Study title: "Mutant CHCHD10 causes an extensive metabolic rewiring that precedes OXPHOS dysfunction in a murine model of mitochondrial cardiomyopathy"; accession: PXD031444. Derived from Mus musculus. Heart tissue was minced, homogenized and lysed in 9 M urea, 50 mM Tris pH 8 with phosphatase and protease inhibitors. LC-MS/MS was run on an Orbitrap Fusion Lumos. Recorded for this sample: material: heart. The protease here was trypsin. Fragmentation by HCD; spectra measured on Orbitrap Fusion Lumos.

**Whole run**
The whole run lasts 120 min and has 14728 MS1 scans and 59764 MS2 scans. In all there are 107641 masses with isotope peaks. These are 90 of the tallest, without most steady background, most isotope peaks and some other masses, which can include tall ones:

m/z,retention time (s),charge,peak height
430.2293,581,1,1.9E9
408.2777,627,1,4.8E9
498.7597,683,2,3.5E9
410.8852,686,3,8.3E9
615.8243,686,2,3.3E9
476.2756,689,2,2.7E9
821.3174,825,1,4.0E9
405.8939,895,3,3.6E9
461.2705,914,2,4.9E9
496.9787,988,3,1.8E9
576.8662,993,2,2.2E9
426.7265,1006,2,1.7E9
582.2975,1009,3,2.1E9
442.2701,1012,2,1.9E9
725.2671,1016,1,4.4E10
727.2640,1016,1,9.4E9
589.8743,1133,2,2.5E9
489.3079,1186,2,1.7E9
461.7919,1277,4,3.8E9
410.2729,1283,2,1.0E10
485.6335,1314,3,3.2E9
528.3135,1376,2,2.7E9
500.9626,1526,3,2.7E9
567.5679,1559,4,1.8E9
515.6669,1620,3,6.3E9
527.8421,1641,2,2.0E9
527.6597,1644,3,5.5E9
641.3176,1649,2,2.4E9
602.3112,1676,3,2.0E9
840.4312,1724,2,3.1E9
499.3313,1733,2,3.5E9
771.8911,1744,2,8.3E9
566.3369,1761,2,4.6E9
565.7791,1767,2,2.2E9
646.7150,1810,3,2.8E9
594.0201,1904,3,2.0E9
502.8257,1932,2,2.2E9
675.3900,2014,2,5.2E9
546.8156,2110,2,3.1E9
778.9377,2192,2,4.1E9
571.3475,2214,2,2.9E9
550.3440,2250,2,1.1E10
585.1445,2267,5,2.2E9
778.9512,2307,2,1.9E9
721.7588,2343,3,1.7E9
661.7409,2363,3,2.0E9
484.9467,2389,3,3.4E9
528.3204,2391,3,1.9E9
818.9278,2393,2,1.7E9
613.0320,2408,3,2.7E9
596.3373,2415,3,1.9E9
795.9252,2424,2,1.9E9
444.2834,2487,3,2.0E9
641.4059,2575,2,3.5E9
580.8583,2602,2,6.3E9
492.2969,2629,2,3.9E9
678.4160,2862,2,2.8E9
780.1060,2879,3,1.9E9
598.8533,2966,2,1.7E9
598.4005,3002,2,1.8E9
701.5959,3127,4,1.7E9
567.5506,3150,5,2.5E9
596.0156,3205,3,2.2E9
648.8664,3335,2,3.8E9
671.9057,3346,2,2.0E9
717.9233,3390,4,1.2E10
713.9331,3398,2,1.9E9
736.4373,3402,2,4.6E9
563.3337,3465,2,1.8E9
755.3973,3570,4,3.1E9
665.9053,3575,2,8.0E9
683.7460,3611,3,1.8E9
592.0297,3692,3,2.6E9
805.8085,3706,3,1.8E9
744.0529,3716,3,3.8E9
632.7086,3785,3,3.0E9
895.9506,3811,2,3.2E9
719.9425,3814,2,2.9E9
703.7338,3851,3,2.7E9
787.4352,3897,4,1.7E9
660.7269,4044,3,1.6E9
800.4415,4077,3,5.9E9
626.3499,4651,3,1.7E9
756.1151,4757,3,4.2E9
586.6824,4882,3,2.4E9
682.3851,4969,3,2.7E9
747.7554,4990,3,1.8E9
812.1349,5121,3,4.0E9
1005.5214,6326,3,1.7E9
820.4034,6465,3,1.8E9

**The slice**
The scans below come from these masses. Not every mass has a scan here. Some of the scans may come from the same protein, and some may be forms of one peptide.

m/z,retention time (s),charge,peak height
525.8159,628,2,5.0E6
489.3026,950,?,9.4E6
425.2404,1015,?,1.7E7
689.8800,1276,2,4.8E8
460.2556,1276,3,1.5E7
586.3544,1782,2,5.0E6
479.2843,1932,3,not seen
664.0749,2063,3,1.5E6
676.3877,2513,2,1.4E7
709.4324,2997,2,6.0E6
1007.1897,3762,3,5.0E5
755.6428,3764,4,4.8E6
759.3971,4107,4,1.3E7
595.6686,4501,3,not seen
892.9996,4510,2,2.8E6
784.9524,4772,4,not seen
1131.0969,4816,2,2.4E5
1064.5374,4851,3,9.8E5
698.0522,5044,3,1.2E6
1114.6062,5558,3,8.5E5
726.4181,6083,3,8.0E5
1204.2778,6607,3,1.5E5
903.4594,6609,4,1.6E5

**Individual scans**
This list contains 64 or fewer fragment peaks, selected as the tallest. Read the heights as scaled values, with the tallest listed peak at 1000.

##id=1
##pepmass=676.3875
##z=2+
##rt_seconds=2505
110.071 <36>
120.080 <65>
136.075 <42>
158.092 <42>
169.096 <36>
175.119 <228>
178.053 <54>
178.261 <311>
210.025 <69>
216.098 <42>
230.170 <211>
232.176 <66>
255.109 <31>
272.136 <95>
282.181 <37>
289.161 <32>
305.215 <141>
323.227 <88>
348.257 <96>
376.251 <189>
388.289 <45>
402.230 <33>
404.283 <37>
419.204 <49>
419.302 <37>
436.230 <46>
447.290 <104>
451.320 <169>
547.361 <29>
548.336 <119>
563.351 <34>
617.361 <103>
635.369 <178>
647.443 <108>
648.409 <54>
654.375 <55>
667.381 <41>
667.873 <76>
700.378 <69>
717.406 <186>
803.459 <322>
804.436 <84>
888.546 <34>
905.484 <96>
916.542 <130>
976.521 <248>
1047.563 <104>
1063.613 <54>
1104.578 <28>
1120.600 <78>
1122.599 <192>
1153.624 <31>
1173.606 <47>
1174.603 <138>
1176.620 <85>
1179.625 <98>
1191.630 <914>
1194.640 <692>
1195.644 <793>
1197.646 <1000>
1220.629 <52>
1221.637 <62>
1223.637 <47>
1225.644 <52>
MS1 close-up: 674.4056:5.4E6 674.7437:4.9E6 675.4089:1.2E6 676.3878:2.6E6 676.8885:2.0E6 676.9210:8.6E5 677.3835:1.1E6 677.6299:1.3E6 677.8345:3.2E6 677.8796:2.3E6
Suggested sequence: [+304.2071]-AATSPALFNR (0.99)
From: Cytoplasmic dynein 1 heavy chain 1 (Dync1h1, Q9JHU4)
Matched peaks: 175.119 is y1 | 289.161 is y2 | 436.230 is y3 | 717.406 is y6 | 804.436 is y7 | 905.484 is y8 | 976.521 is y9 | 376.251 is b1 | 447.290 is b2 | 548.336 is b3 | 635.369 is b4 | 803.459 is b6 | 916.542 is b7 | 1063.613 is b8 | 158.092 is y1-NH3 | 272.136 is y2-NH3 | 419.204 is y3-NH3 | 700.378 is y6-NH3 | 617.361 is b4-H2O | 348.257 is a1 | 888.546 is a7 | 667.381 is prec-H2O 2+ | 667.873 is prec-NH3 2+ | 282.181 is internal-PAL | 120.080 is F immonium | 305.215 is tag ion

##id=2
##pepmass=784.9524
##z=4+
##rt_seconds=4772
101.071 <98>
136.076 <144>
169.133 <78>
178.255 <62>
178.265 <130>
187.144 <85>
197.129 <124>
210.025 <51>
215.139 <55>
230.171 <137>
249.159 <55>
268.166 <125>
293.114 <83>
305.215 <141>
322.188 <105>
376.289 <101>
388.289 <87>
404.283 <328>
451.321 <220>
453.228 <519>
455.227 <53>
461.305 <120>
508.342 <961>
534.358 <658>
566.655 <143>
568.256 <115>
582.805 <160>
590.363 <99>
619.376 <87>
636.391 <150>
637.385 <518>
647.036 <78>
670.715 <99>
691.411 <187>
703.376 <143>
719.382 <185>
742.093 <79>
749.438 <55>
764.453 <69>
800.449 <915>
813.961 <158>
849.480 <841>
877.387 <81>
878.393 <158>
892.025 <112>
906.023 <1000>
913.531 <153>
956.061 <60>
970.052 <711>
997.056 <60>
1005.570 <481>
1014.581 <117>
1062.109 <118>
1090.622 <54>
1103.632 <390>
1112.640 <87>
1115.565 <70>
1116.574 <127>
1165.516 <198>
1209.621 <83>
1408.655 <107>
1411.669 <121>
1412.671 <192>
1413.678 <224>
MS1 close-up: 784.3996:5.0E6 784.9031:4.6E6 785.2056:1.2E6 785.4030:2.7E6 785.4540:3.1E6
Suggested sequence: TK[+304.2071]PVTGNLRPEEALQALTIYEGK[+304.2071] (0.99)
From: Cytoplasmic dynein 1 heavy chain 1 (Dync1h1, Q9JHU4)
Matched peaks: 451.321 is y1 | 508.342 is y2 | 637.385 is y3 | 800.449 is y4 | 913.531 is y5 | 1014.581 is y6 | 534.358 is b2 | 636.391 is b9 2+ | 749.438 is b11 2+ | 813.961 is b12 2+ | 849.480 is b13 2+ | 566.655 is b13 3+ | 906.023 is b14 2+ | 970.052 is b15 2+ | 647.036 is b15 3+ | 1005.570 is b16 2+ | 670.715 is b16 3+ | 1062.109 is b17 2+ | 1112.640 is b18 2+ | 742.093 is b18 3+ | 619.376 is y3-H2O | 997.056 is b16-NH3 2+ | 1103.632 is b18-H2O 2+ | 169.133 is internal-PV-CO | 187.144 is internal-LT-CO | 197.129 is internal-PV | 215.139 is internal-LT | 293.114 is internal-YE | 101.071 is Q immonium | 136.076 is Y immonium | 305.215 is tag ion

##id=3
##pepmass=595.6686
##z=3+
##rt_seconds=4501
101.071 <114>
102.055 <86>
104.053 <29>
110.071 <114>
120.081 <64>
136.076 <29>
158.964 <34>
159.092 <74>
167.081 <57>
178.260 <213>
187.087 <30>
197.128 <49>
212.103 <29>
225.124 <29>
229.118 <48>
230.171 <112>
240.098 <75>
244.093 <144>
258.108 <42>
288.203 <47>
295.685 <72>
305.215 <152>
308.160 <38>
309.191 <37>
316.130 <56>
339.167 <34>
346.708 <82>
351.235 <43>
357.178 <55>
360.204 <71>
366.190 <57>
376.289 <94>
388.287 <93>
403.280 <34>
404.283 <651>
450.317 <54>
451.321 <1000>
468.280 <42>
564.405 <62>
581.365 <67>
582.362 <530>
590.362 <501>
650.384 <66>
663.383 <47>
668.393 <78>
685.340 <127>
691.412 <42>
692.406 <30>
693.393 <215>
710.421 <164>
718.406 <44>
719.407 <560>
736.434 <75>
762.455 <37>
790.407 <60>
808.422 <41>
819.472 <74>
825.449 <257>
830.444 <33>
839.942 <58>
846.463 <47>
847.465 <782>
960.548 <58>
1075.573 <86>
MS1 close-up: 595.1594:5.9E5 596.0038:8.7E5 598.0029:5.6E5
Suggested sequence: [+304.2071]-VWEQIDQMK[+304.2071] (0.99)
From: Cytoplasmic dynein 1 heavy chain 1 (Dync1h1, Q9JHU4)
Matched peaks: 451.321 is y1 | 582.362 is y2 | 710.421 is y3 | 825.449 is y4 | 404.283 is b1 | 590.362 is b2 | 719.407 is b3 | 847.465 is b4 | 960.548 is b5 | 1075.573 is b6 | 692.406 is y3-H2O | 693.393 is y3-NH3 | 808.422 is y4-NH3 | 830.444 is b4-NH3 | 376.289 is a1 | 691.412 is a3 | 819.472 is a4 | 229.118 is internal-ID | 240.098 is internal-EQ-H2O | 244.093 is internal-DQ | 258.108 is internal-EQ | 316.130 is internal-WE | 357.178 is internal-QID | 101.071 is Q immonium | 102.055 is E immonium | 104.053 is M immonium | 159.092 is W immonium | 305.215 is tag ion

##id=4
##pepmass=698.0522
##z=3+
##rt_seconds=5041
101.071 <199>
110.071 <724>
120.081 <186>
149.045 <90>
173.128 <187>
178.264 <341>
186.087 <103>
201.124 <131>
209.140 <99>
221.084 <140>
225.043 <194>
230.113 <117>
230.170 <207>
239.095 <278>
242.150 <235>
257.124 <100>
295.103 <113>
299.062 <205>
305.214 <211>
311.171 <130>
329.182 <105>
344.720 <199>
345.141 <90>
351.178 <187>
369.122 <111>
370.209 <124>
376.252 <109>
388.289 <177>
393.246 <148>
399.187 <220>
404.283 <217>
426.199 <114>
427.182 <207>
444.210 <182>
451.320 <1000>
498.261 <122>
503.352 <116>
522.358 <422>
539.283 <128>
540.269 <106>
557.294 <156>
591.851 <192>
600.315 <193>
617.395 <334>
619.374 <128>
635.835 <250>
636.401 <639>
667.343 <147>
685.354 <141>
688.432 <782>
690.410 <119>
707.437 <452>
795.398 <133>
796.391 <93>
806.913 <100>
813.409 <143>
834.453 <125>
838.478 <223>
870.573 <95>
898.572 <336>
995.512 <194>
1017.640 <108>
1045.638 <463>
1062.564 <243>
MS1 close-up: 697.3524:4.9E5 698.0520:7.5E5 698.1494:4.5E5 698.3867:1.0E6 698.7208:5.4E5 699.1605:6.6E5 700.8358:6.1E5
Suggested sequence: QTDVLQQLSIQMANAK[+304.2071] (0.99)
From: Cytoplasmic dynein 1 heavy chain 1 (Dync1h1, Q9JHU4)
Matched peaks: 451.320 is y1 | 522.358 is y2 | 636.401 is y3 | 707.437 is y4 | 838.478 is y5 | 230.113 is b2 | 345.141 is b3 | 444.210 is b4 | 557.294 is b5 | 685.354 is b6 | 813.409 is b7 | 619.374 is y3-NH3 | 690.410 is y4-NH3 | 426.199 is b4-H2O | 427.182 is b4-NH3 | 539.283 is b5-H2O | 540.269 is b5-NH3 | 667.343 is b6-H2O | 795.398 is b7-H2O | 796.391 is b7-NH3 | 995.512 is b9-H2O | 101.071 is a1 | 257.124 is internal-ANA | 311.171 is internal-QLS-H2O | 329.182 is internal-QLS | 370.209 is internal-LQQ | 305.214 is tag ion

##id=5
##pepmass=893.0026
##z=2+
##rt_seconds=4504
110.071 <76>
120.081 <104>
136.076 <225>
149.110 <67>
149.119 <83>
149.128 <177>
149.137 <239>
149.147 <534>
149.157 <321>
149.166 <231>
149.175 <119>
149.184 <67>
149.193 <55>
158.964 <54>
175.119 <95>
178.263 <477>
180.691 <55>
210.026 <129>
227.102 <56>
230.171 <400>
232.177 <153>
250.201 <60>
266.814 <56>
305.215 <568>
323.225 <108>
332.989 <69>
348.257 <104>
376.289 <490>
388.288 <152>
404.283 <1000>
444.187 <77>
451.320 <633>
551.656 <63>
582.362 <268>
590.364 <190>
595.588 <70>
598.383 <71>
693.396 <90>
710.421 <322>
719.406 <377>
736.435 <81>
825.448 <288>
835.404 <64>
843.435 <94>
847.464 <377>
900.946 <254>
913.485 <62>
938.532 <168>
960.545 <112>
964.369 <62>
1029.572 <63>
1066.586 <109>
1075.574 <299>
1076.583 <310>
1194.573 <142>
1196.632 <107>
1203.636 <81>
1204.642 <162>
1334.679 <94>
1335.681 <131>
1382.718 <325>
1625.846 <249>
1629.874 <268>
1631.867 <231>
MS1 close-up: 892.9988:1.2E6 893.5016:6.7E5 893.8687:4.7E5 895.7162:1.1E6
The same neutral mass as scan 3, at another charge and at about the same time. Shared peaks include scan 3's b3, b4, b5, b6, y1, y2, y3 and y4.
Suggested sequence: [+304.2071]-VWEQIDQMK[+304.2071] (0.99)
From: Cytoplasmic dynein 1 heavy chain 1 (Dync1h1, Q9JHU4)
Matched peaks: 451.320 is y1 | 582.362 is y2 | 710.421 is y3 | 825.448 is y4 | 938.532 is y5 | 1066.586 is y6 | 404.283 is b1 | 590.364 is b2 | 719.406 is b3 | 847.464 is b4 | 960.545 is b5 | 1075.574 is b6 | 1203.636 is b7 | 1334.679 is b8 | 693.396 is y3-NH3 | 376.289 is a1 | 444.187 is internal-WEQ | 305.215 is tag ion | 1076.583 is b6 M+1 | 1335.681 is b8 M+1

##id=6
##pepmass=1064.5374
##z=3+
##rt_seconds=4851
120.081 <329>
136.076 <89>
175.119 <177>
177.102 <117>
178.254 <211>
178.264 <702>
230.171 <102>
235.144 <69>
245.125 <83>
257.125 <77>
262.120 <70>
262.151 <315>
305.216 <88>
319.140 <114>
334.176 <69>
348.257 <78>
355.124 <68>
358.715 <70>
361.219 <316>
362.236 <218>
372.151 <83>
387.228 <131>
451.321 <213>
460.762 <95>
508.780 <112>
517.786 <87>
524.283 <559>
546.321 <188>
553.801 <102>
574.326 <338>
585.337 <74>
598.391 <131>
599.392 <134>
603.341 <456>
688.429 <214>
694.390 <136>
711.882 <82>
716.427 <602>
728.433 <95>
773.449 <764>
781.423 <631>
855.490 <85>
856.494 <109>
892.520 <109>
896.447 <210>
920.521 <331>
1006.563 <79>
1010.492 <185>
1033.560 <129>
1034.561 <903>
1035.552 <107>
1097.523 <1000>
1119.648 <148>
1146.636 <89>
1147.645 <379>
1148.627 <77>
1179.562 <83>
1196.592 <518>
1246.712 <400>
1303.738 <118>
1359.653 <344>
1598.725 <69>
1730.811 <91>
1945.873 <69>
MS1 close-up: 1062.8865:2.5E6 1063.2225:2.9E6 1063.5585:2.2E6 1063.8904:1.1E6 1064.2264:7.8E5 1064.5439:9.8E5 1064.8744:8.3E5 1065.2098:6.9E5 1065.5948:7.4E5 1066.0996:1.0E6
Suggested sequence: [+304.2071]-GPSGLGFNIVGGTDQQYVSNDSGIYVSR (0.99)
From: Cytochrome c oxidase assembly protein COX16 homolog, mitochondrial (S2bpcox16, E9PVN6)
Matched peaks: 175.119 is y1 | 262.151 is y2 | 361.219 is y3 | 524.283 is y4 | 694.390 is y6 | 781.423 is y7 | 896.447 is y8 | 1010.492 is y9 | 1097.523 is y10 | 1196.592 is y11 | 1359.653 is y12 | 1730.811 is y15 | 362.236 is b1 | 546.321 is b3 | 603.341 is b4 | 716.427 is b5 | 773.449 is b6 | 920.521 is b7 | 1034.561 is b8 | 1147.645 is b9 | 1246.712 is b10 | 1303.738 is b11 | 245.125 is y2-NH3 | 1179.562 is y11-NH3 | 585.337 is b4-H2O | 688.429 is a5 | 892.520 is a7 | 1006.563 is a8 | 1119.648 is a9 | 257.125 is internal-QQ | 262.120 is internal-FN | 319.140 is internal-GFN | 334.176 is internal-GIY | 372.151 is internal-DQQ | 120.081 is F immonium | 136.076 is Y immonium | 305.216 is tag ion

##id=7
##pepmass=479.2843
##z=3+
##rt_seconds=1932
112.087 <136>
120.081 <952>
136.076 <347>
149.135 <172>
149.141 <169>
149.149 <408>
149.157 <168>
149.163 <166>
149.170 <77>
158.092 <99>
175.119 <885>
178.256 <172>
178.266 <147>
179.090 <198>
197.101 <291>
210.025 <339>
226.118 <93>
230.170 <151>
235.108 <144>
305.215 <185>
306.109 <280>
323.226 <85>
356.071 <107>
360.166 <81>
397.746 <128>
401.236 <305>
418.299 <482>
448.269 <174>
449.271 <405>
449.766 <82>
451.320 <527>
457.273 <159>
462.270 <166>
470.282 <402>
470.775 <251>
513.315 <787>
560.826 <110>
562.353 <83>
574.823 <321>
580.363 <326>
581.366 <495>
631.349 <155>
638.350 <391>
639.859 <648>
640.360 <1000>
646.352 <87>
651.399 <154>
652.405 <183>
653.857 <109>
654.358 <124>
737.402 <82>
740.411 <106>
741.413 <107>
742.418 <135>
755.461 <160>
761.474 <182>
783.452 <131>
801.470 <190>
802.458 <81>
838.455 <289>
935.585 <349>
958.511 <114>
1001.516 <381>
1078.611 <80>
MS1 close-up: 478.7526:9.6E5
Suggested sequence: [+304.2071]-LYGREPQLR (0.99)
From: Protein AMBP (Ambp, Q07456)
Matched peaks: 175.119 is y1 | 513.315 is y4 | 418.299 is b1 | 581.366 is b2 | 397.746 is b4 2+ | 462.270 is b5 2+ | 574.823 is b7 2+ | 158.092 is y1-NH3 | 838.455 is y7-NH3 | 1001.516 is y8-NH3 | 112.087 is R-NH3 immonium | 136.076 is Y immonium | 305.215 is tag ion

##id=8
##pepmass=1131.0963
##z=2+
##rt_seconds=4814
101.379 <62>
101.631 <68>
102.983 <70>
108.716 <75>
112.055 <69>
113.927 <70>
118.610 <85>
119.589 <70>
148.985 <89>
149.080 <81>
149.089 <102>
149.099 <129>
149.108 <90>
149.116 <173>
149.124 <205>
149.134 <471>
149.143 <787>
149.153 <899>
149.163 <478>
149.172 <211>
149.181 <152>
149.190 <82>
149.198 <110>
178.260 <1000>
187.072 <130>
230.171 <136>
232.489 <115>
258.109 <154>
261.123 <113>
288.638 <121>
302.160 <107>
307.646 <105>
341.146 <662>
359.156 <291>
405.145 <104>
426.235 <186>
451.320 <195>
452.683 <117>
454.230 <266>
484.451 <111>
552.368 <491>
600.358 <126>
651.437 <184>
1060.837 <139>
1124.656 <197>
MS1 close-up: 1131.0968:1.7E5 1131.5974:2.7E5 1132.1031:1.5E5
Suggested sequence: DAATIMQPYFTSNGLVTK[+304.2071] (0.90)
From: Cytoplasmic dynein 1 heavy chain 1 (Dync1h1, Q9JHU4)
Matched peaks: 451.320 is y1 | 552.368 is y2 | 651.437 is y3 | 187.072 is b2 | 258.109 is b3 | 359.156 is b4 | 341.146 is b4-H2O | 454.230 is b5-H2O

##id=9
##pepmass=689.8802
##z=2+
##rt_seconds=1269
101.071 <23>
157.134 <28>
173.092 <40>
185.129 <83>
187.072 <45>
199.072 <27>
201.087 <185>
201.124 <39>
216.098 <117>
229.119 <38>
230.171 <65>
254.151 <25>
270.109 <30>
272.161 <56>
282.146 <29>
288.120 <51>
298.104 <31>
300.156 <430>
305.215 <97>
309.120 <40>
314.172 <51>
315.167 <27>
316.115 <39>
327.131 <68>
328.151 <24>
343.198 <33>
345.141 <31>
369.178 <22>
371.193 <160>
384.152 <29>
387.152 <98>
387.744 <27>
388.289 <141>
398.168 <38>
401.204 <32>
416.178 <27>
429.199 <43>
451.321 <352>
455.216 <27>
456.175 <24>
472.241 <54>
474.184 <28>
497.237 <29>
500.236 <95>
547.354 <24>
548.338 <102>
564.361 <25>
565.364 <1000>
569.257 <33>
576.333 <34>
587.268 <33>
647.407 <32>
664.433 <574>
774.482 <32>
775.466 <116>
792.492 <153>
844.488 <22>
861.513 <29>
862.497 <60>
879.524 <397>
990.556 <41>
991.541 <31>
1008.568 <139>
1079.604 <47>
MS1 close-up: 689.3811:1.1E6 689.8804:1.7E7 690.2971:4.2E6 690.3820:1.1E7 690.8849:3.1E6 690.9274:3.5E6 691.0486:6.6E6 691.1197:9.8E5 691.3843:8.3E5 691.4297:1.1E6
Suggested sequence: ADIAESQVNK[+304.2071] (0.99)
From: Myosin-6 (Myh6, Q02566) (or a close relative)
Matched peaks: 451.321 is y1 | 565.364 is y2 | 664.433 is y3 | 792.492 is y4 | 879.524 is y5 | 1008.568 is y6 | 1079.604 is y7 | 187.072 is b2 | 300.156 is b3 | 371.193 is b4 | 500.236 is b5 | 587.268 is b6 | 547.354 is y2-H2O | 548.338 is y2-NH3 | 647.407 is y3-NH3 | 774.482 is y4-H2O | 775.466 is y4-NH3 | 861.513 is y5-H2O | 862.497 is y5-NH3 | 990.556 is y6-H2O | 991.541 is y6-NH3 | 282.146 is b3-H2O | 569.257 is b6-H2O | 272.161 is a3 | 343.198 is a4 | 472.241 is a5 | 157.134 is internal-IA-CO | 173.092 is internal-AE-CO | 185.129 is internal-IA | 201.087 is internal-AE | 201.124 is internal-DI-CO | 216.098 is internal-SQ | 229.119 is internal-DI | 270.109 is internal-AES-H2O | 288.120 is internal-AES | 314.172 is internal-IAE | 315.167 is internal-SQV | 327.131 is internal-ESQ-H2O | 345.141 is internal-ESQ | 401.204 is internal-IAES | 416.178 is internal-AESQ | 429.199 is internal-DIAE | 101.071 is Q immonium | 305.215 is tag ion

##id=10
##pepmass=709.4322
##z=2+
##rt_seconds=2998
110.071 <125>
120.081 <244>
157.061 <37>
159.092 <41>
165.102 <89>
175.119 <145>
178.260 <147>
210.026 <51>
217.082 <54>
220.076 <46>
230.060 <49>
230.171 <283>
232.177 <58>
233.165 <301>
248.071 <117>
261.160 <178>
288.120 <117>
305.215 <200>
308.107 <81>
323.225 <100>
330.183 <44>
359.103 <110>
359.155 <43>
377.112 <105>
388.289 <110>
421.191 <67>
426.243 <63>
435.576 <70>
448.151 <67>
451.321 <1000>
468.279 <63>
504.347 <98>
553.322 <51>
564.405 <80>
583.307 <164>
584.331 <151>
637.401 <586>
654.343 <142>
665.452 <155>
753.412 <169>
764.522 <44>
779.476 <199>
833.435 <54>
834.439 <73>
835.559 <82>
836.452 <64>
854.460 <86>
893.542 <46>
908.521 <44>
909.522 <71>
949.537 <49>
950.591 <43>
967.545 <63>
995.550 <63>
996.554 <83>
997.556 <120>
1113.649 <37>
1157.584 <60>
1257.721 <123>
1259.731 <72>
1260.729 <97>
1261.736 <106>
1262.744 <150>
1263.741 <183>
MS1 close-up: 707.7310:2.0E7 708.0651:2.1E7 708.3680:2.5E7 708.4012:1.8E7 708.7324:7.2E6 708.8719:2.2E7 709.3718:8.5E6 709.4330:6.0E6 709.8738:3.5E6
Suggested sequence: [+304.2071]-YDAVTIK[+304.2071] (0.99)
From: Cytochrome c oxidase assembly protein COX16 homolog, mitochondrial (S2bpcox16, E9PVN6)
Matched peaks: 451.321 is y1 | 564.405 is y2 | 665.452 is y3 | 764.522 is y4 | 835.559 is y5 | 950.591 is y6 | 468.279 is b1 | 583.307 is b2 | 654.343 is b3 | 753.412 is b4 | 854.460 is b5 | 967.545 is b6 | 836.452 is b5-H2O | 949.537 is b6-H2O | 305.215 is tag ion

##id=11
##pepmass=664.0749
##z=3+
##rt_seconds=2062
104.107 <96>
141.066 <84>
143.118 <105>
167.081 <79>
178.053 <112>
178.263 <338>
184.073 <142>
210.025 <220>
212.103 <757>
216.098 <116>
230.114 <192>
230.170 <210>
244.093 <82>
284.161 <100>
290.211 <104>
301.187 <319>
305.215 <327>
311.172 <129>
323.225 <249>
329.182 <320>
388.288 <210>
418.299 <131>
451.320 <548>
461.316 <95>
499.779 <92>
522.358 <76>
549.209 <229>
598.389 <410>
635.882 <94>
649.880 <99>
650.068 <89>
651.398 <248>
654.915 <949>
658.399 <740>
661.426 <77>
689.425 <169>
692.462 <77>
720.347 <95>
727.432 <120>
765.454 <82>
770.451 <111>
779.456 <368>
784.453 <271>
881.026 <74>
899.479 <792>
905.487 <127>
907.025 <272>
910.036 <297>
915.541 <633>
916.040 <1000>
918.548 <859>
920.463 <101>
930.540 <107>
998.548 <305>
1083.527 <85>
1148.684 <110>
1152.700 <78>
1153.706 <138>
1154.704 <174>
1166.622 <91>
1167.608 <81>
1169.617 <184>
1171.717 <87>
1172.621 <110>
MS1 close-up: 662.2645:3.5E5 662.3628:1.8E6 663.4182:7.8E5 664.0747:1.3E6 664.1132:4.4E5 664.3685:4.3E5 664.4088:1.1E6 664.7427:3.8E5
Suggested sequence: [+304.2071]-RVEPLRNELQK[+304.2071] (0.90)
From: Cytoplasmic dynein 1 heavy chain 1 (Dync1h1, Q9JHU4)
Matched peaks: 451.320 is y1 | 692.462 is y3 | 651.398 is y8 2+ | 765.454 is y10 2+ | 461.316 is b1 | 689.425 is b3 | 649.880 is b8 2+ | 770.451 is b10 2+ | 661.426 is a3 | 658.399 is prec-NH3 3+ | 305.215 is tag ion

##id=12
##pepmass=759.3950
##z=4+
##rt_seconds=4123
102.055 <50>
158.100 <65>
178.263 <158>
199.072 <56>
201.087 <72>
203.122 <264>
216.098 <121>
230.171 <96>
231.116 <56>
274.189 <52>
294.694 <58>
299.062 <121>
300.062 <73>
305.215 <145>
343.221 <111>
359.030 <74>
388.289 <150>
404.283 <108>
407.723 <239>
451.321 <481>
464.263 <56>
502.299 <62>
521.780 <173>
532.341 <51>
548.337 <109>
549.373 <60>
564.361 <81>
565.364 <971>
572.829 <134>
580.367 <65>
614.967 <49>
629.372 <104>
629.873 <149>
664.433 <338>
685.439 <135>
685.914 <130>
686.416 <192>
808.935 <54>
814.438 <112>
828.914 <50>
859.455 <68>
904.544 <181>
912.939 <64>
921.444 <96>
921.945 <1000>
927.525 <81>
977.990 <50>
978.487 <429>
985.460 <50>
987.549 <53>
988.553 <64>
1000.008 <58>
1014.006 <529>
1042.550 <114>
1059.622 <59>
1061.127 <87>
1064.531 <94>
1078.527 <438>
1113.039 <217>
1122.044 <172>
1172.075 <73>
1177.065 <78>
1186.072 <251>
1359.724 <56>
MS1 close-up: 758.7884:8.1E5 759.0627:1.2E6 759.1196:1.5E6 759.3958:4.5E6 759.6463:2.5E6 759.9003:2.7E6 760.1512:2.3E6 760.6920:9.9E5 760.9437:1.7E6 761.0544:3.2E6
Against scan 9, the neutral mass is about 1655.81 Da heavier. The peaks in common include scan 9's y1, y2 and y3.
Suggested sequence: [+304.2071]-VQH[+15.9949]ELDEAEERADIAESQVNK[+304.2071] (0.75) / anything else (0.25)
From: Myosin-6 (Myh6, Q02566) (or a close relative), if the peptide is right
Matched peaks: 451.321 is y1 | 565.364 is y2 | 664.433 is y3 | 404.283 is b1 | 532.341 is b2 | 814.438 is b4 | 407.723 is b4 2+ | 927.525 is b5 | 464.263 is b5 2+ | 1042.550 is b6 | 521.780 is b6 2+ | 828.914 is b11 2+ | 921.945 is b13 2+ | 614.967 is b13 3+ | 978.487 is b14 2+ | 1014.006 is b15 2+ | 1078.527 is b16 2+ | 1122.044 is b17 2+ | 1186.072 is b18 2+ | 548.337 is y2-NH3 | 912.939 is b13-H2O 2+ | 1113.039 is b17-H2O 2+ | 1177.065 is b18-H2O 2+ | 201.087 is internal-EA | 216.098 is internal-SQ | 102.055 is E immonium | 305.215 is tag ion

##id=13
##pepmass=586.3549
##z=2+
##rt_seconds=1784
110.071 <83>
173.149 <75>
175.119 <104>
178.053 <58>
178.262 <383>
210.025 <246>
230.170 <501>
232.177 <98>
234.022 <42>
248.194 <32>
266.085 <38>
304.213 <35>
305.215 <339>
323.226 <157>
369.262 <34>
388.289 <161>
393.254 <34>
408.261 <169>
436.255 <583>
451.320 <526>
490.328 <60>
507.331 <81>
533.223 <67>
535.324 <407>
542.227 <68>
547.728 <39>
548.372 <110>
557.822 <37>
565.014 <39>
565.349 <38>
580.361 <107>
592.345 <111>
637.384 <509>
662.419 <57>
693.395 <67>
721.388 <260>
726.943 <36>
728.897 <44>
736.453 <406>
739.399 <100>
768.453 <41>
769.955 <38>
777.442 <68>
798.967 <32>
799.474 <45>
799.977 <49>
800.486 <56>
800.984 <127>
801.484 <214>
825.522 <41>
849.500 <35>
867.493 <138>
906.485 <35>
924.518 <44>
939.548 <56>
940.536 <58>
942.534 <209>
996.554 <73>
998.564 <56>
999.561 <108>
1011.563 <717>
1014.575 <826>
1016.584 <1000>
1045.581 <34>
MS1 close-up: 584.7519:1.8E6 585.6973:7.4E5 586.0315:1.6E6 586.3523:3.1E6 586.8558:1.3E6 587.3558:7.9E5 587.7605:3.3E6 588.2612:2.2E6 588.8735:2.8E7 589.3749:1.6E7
Suggested sequence: unassigned

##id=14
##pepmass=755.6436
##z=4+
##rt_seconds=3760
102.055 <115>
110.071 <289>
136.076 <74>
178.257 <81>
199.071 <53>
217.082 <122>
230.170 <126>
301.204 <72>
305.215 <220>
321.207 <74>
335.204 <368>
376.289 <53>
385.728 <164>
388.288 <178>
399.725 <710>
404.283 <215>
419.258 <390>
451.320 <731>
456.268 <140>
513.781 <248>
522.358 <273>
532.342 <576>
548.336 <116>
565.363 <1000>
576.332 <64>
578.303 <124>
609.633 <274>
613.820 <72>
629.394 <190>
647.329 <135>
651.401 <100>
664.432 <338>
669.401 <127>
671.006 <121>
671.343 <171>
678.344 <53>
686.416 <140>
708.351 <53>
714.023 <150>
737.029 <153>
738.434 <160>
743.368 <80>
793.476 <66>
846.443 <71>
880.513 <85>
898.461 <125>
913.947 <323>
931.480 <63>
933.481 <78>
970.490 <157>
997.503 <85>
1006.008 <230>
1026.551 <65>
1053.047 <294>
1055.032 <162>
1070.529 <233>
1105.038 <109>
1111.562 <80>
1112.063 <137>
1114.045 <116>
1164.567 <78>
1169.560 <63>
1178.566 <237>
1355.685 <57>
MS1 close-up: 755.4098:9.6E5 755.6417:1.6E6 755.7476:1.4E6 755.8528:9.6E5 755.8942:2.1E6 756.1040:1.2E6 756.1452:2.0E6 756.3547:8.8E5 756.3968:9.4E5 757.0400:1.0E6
Relative to scan 9, this peptide measures about 1640.80 Da heavier. Recurring here: that scan's y1, y2 and y3.
Suggested sequence: [+304.2071]-VQHELDEAEERADIAESQ[+0.9840]VNK[+304.2071] (0.99)
From: Myosin-6 (Myh6, Q02566) (or a close relative)
Matched peaks: 451.320 is y1 | 565.363 is y2 | 664.432 is y3 | 793.476 is y4 | 880.513 is y5 | 997.503 is y15 2+ | 1111.562 is y17 2+ | 404.283 is b1 | 532.342 is b2 | 669.401 is b3 | 335.204 is b3 2+ | 399.725 is b4 2+ | 456.268 is b5 2+ | 1026.551 is b6 | 513.781 is b6 2+ | 578.303 is b7 2+ | 613.820 is b8 2+ | 1355.685 is b9 | 678.344 is b9 2+ | 913.947 is b13 2+ | 609.633 is b13 3+ | 970.490 is b14 2+ | 647.329 is b14 3+ | 1006.008 is b15 2+ | 671.006 is b15 3+ | 1070.529 is b16 2+ | 714.023 is b16 3+ | 1114.045 is b17 2+ | 1178.566 is b18 2+ | 548.336 is y2-NH3 | 1105.038 is b17-H2O 2+ | 1169.560 is b18-H2O 2+ | 376.289 is a1 | 199.071 is internal-ES-H2O | 217.082 is internal-ES | 102.055 is E immonium | 110.071 is H immonium | 305.215 is tag ion | 671.343 is b15 3+ M+1 | 1112.063 is y17 2+ M+1

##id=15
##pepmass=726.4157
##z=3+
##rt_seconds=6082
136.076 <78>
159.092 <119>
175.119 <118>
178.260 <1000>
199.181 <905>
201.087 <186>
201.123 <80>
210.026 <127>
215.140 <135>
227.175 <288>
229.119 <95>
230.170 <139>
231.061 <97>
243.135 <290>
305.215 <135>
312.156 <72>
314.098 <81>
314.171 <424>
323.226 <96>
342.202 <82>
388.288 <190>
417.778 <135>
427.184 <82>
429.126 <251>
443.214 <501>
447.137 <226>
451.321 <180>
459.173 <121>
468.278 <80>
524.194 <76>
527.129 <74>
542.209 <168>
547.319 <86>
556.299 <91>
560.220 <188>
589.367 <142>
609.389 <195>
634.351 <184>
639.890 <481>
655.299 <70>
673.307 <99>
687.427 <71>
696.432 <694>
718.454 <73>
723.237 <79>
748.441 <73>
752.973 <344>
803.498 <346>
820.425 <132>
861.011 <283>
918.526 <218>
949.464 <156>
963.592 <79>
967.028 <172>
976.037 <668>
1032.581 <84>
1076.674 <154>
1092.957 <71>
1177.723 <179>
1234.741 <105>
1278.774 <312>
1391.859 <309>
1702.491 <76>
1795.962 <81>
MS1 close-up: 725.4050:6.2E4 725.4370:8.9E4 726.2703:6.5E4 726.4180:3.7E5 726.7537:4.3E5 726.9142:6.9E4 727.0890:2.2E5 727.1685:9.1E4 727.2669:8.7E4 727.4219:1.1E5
Suggested sequence: ILDDDTIITTLENLK[+304.2071]R (0.99)
From: Cytoplasmic dynein 1 heavy chain 1 (Dync1h1, Q9JHU4)
Matched peaks: 175.119 is y1 | 417.778 is y4 2+ | 963.592 is y5 | 1076.674 is y6 | 1177.723 is y7 | 589.367 is y7 2+ | 1278.774 is y8 | 639.890 is y8 2+ | 1391.859 is y9 | 696.432 is y9 2+ | 752.973 is y10 2+ | 803.498 is y11 2+ | 861.011 is y12 2+ | 918.526 is y13 2+ | 976.037 is y14 2+ | 1032.581 is y15 2+ | 227.175 is b2 | 342.202 is b3 | 673.307 is b6 | 687.427 is y9-H2O 2+ | 967.028 is y14-H2O 2+ | 655.299 is b6-H2O | 199.181 is a2 | 201.123 is internal-LD-CO | 215.140 is internal-TI | 229.119 is internal-LD | 231.061 is internal-DD | 243.135 is internal-LE | 447.137 is internal-DDDT | 459.173 is internal-LDDD | 305.215 is tag ion

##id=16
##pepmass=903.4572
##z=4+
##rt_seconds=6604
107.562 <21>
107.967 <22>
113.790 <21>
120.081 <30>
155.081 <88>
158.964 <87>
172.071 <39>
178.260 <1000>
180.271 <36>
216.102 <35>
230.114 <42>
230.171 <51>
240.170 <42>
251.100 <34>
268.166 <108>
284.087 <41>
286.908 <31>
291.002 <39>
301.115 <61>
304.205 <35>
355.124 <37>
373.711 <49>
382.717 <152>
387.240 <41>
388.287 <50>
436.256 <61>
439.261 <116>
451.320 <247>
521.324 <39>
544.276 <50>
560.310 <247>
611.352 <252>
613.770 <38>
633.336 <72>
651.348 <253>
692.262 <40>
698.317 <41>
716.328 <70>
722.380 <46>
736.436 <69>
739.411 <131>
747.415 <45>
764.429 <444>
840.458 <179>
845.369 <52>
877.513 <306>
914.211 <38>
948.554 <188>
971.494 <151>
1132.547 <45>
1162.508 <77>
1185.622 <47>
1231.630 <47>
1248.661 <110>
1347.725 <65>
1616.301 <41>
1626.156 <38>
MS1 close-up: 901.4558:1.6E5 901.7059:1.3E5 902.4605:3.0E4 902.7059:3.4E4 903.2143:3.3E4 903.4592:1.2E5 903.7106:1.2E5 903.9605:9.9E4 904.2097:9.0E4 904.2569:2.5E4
Suggested sequence: [+304.2071]-MNTLLANGEVPGLFEGDEYATLMTQC[+57.0215]K[+304.2071] (0.99)
From: Cytoplasmic dynein 1 heavy chain 1 (Dync1h1, Q9JHU4)
Matched peaks: 451.320 is y1 | 611.352 is y2 | 739.411 is y3 | 840.458 is y4 | 971.494 is y5 | 1185.622 is y7 | 1132.547 is y17 2+ | 436.256 is b1 | 651.348 is b3 | 764.429 is b4 | 877.513 is b5 | 948.554 is b6 | 1248.661 is b9 | 1347.725 is b10 | 722.380 is y3-NH3 | 633.336 is b3-H2O | 1231.630 is b9-NH3 | 736.436 is a4 | 155.081 is internal-PG | 172.071 is internal-NG | 230.114 is internal-TQ | 268.166 is internal-PGL | 301.115 is internal-NGE | 544.276 is internal-PGLFE | 120.081 is F immonium

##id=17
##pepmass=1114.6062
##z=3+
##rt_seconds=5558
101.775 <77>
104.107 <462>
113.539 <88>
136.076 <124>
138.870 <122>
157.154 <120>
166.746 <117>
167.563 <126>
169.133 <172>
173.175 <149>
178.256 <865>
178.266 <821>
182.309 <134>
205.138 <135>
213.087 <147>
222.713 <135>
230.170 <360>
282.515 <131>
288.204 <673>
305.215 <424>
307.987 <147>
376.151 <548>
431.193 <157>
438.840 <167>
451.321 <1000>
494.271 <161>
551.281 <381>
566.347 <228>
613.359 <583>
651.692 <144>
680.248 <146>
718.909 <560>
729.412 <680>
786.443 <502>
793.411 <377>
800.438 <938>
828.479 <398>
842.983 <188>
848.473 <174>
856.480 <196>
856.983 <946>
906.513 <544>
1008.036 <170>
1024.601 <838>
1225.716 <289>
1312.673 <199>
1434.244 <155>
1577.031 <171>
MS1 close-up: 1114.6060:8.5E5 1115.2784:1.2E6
Suggested sequence: [+304.2071]-MDLEK[+304.2071]PNYIVPDYMPVVYDK[+304.2071] (0.99)
From: Cytoplasmic dynein 1 heavy chain 1 (Dync1h1, Q9JHU4)
Matched peaks: 451.321 is y1 | 566.347 is y2 | 729.412 is y3 | 828.479 is y4 | 1024.601 is y6 | 551.281 is b2 | 793.411 is b4 | 1225.716 is b5 | 613.359 is b5 2+ | 718.909 is b7 2+ | 800.438 is b8 2+ | 856.983 is b9 2+ | 906.513 is b10 2+ | 848.473 is b9-NH3 2+ | 213.087 is internal-PD | 376.151 is internal-PDY | 136.076 is Y immonium | 305.215 is tag ion

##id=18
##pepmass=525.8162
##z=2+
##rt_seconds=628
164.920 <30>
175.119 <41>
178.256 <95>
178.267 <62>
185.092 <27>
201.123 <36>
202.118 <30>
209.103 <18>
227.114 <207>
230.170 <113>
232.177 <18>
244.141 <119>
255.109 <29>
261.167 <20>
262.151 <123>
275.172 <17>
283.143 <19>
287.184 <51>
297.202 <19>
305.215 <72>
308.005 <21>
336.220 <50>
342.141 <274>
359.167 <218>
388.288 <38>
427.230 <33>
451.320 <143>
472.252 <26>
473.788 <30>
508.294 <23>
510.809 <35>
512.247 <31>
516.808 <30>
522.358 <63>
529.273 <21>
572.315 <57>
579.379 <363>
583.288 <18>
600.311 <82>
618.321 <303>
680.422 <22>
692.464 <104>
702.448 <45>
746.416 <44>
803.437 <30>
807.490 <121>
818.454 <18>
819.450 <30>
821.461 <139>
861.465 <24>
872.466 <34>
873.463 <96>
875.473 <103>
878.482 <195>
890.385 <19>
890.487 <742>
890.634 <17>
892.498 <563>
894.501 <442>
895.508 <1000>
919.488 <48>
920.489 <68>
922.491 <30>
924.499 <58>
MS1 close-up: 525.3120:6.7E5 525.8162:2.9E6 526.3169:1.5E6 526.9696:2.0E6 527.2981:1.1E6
Suggested sequence: SRDIGAK[+304.2071] (0.98)
From: Myosin-6 (Myh6, Q02566) (or a close relative)
Matched peaks: 451.320 is y1 | 522.358 is y2 | 579.379 is y3 | 692.464 is y4 | 807.490 is y5 | 244.141 is b2 | 359.167 is b3 | 472.252 is b4 | 529.273 is b5 | 600.311 is b6 | 473.788 is y6-NH3 2+ | 227.114 is b2-NH3 | 342.141 is b3-NH3 | 512.247 is b5-NH3 | 583.288 is b6-NH3 | 572.315 is a6 | 516.808 is prec-H2O 2+ | 305.215 is tag ion

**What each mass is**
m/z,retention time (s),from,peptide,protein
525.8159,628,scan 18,SRDIGAK[+304.2071],Myh6 (or a close relative)
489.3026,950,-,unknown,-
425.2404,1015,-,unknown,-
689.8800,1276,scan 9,ADIAESQVNK[+304.2071],Myh6 (or a close relative)
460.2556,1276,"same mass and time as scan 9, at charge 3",ADIAESQVNK[+304.2071],Myh6 (or a close relative)
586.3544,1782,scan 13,unknown,-
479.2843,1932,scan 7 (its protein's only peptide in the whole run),[+304.2071]-LYGREPQLR,Ambp (rests on one peptide)
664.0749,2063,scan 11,[+304.2071]-RVEPLRNELQK[+304.2071],Dync1h1
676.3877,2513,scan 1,[+304.2071]-AATSPALFNR,Dync1h1
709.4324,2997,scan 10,[+304.2071]-YDAVTIK[+304.2071],S2bpcox16
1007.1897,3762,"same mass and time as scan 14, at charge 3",[+304.2071]-VQHELDEAEERADIAESQ[+0.9840]VNK[+304.2071],Myh6 (or a close relative)
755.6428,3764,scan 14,[+304.2071]-VQHELDEAEERADIAESQ[+0.9840]VNK[+304.2071],Myh6 (or a close relative)
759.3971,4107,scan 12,[+304.2071]-VQH[+15.9949]ELDEAEERADIAESQVNK[+304.2071] (uncertain),"Myh6 (or a close relative), if the peptide is right"
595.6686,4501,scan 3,[+304.2071]-VWEQIDQMK[+304.2071],Dync1h1
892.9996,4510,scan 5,[+304.2071]-VWEQIDQMK[+304.2071],Dync1h1
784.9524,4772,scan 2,TK[+304.2071]PVTGNLRPEEALQALTIYEGK[+304.2071],Dync1h1
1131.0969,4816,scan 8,DAATIMQPYFTSNGLVTK[+304.2071],Dync1h1
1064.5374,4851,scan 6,[+304.2071]-GPSGLGFNIVGGTDQQYVSNDSGIYVSR,S2bpcox16
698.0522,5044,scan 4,QTDVLQQLSIQMANAK[+304.2071],Dync1h1
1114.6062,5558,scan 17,[+304.2071]-MDLEK[+304.2071]PNYIVPDYMPVVYDK[+304.2071],Dync1h1
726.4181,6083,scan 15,ILDDDTIITTLENLK[+304.2071]R,Dync1h1
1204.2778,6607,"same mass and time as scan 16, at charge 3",[+304.2071]-MNTLLANGEVPGLFEGDEYATLMTQC[+57.0215]K[+304.2071],Dync1h1
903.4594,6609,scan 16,[+304.2071]-MNTLLANGEVPGLFEGDEYATLMTQC[+57.0215]K[+304.2071],Dync1h1

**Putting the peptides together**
- Scans 1, 2, 3, 4, 5, 8, 11, 15, 16 and 17: 9 peptides of Cytoplasmic dynein 1 heavy chain 1 (Dync1h1, Q9JHU4). These scans cover residues 1262-1284, 1337-1345, 1848-1863, 2416-2433, 3006-3032, 3077-3086, 3111-3130, 3406-3416 and 3758-3773 of its 4644 residues.
- Scans 6 and 10: 2 peptides of Cytochrome c oxidase assembly protein COX16 homolog, mitochondrial (S2bpcox16, E9PVN6). These scans cover residues 19-46 and 117-123 of its 182 residues.
- Scans 9, 14 and 18: 3 peptides of Myosin-6 (Myh6, Q02566). These scans cover residues 1901-1921 and 1926-1932 of its 1938 residues. Each could also come from a close relative. Scan 12 may belong here too.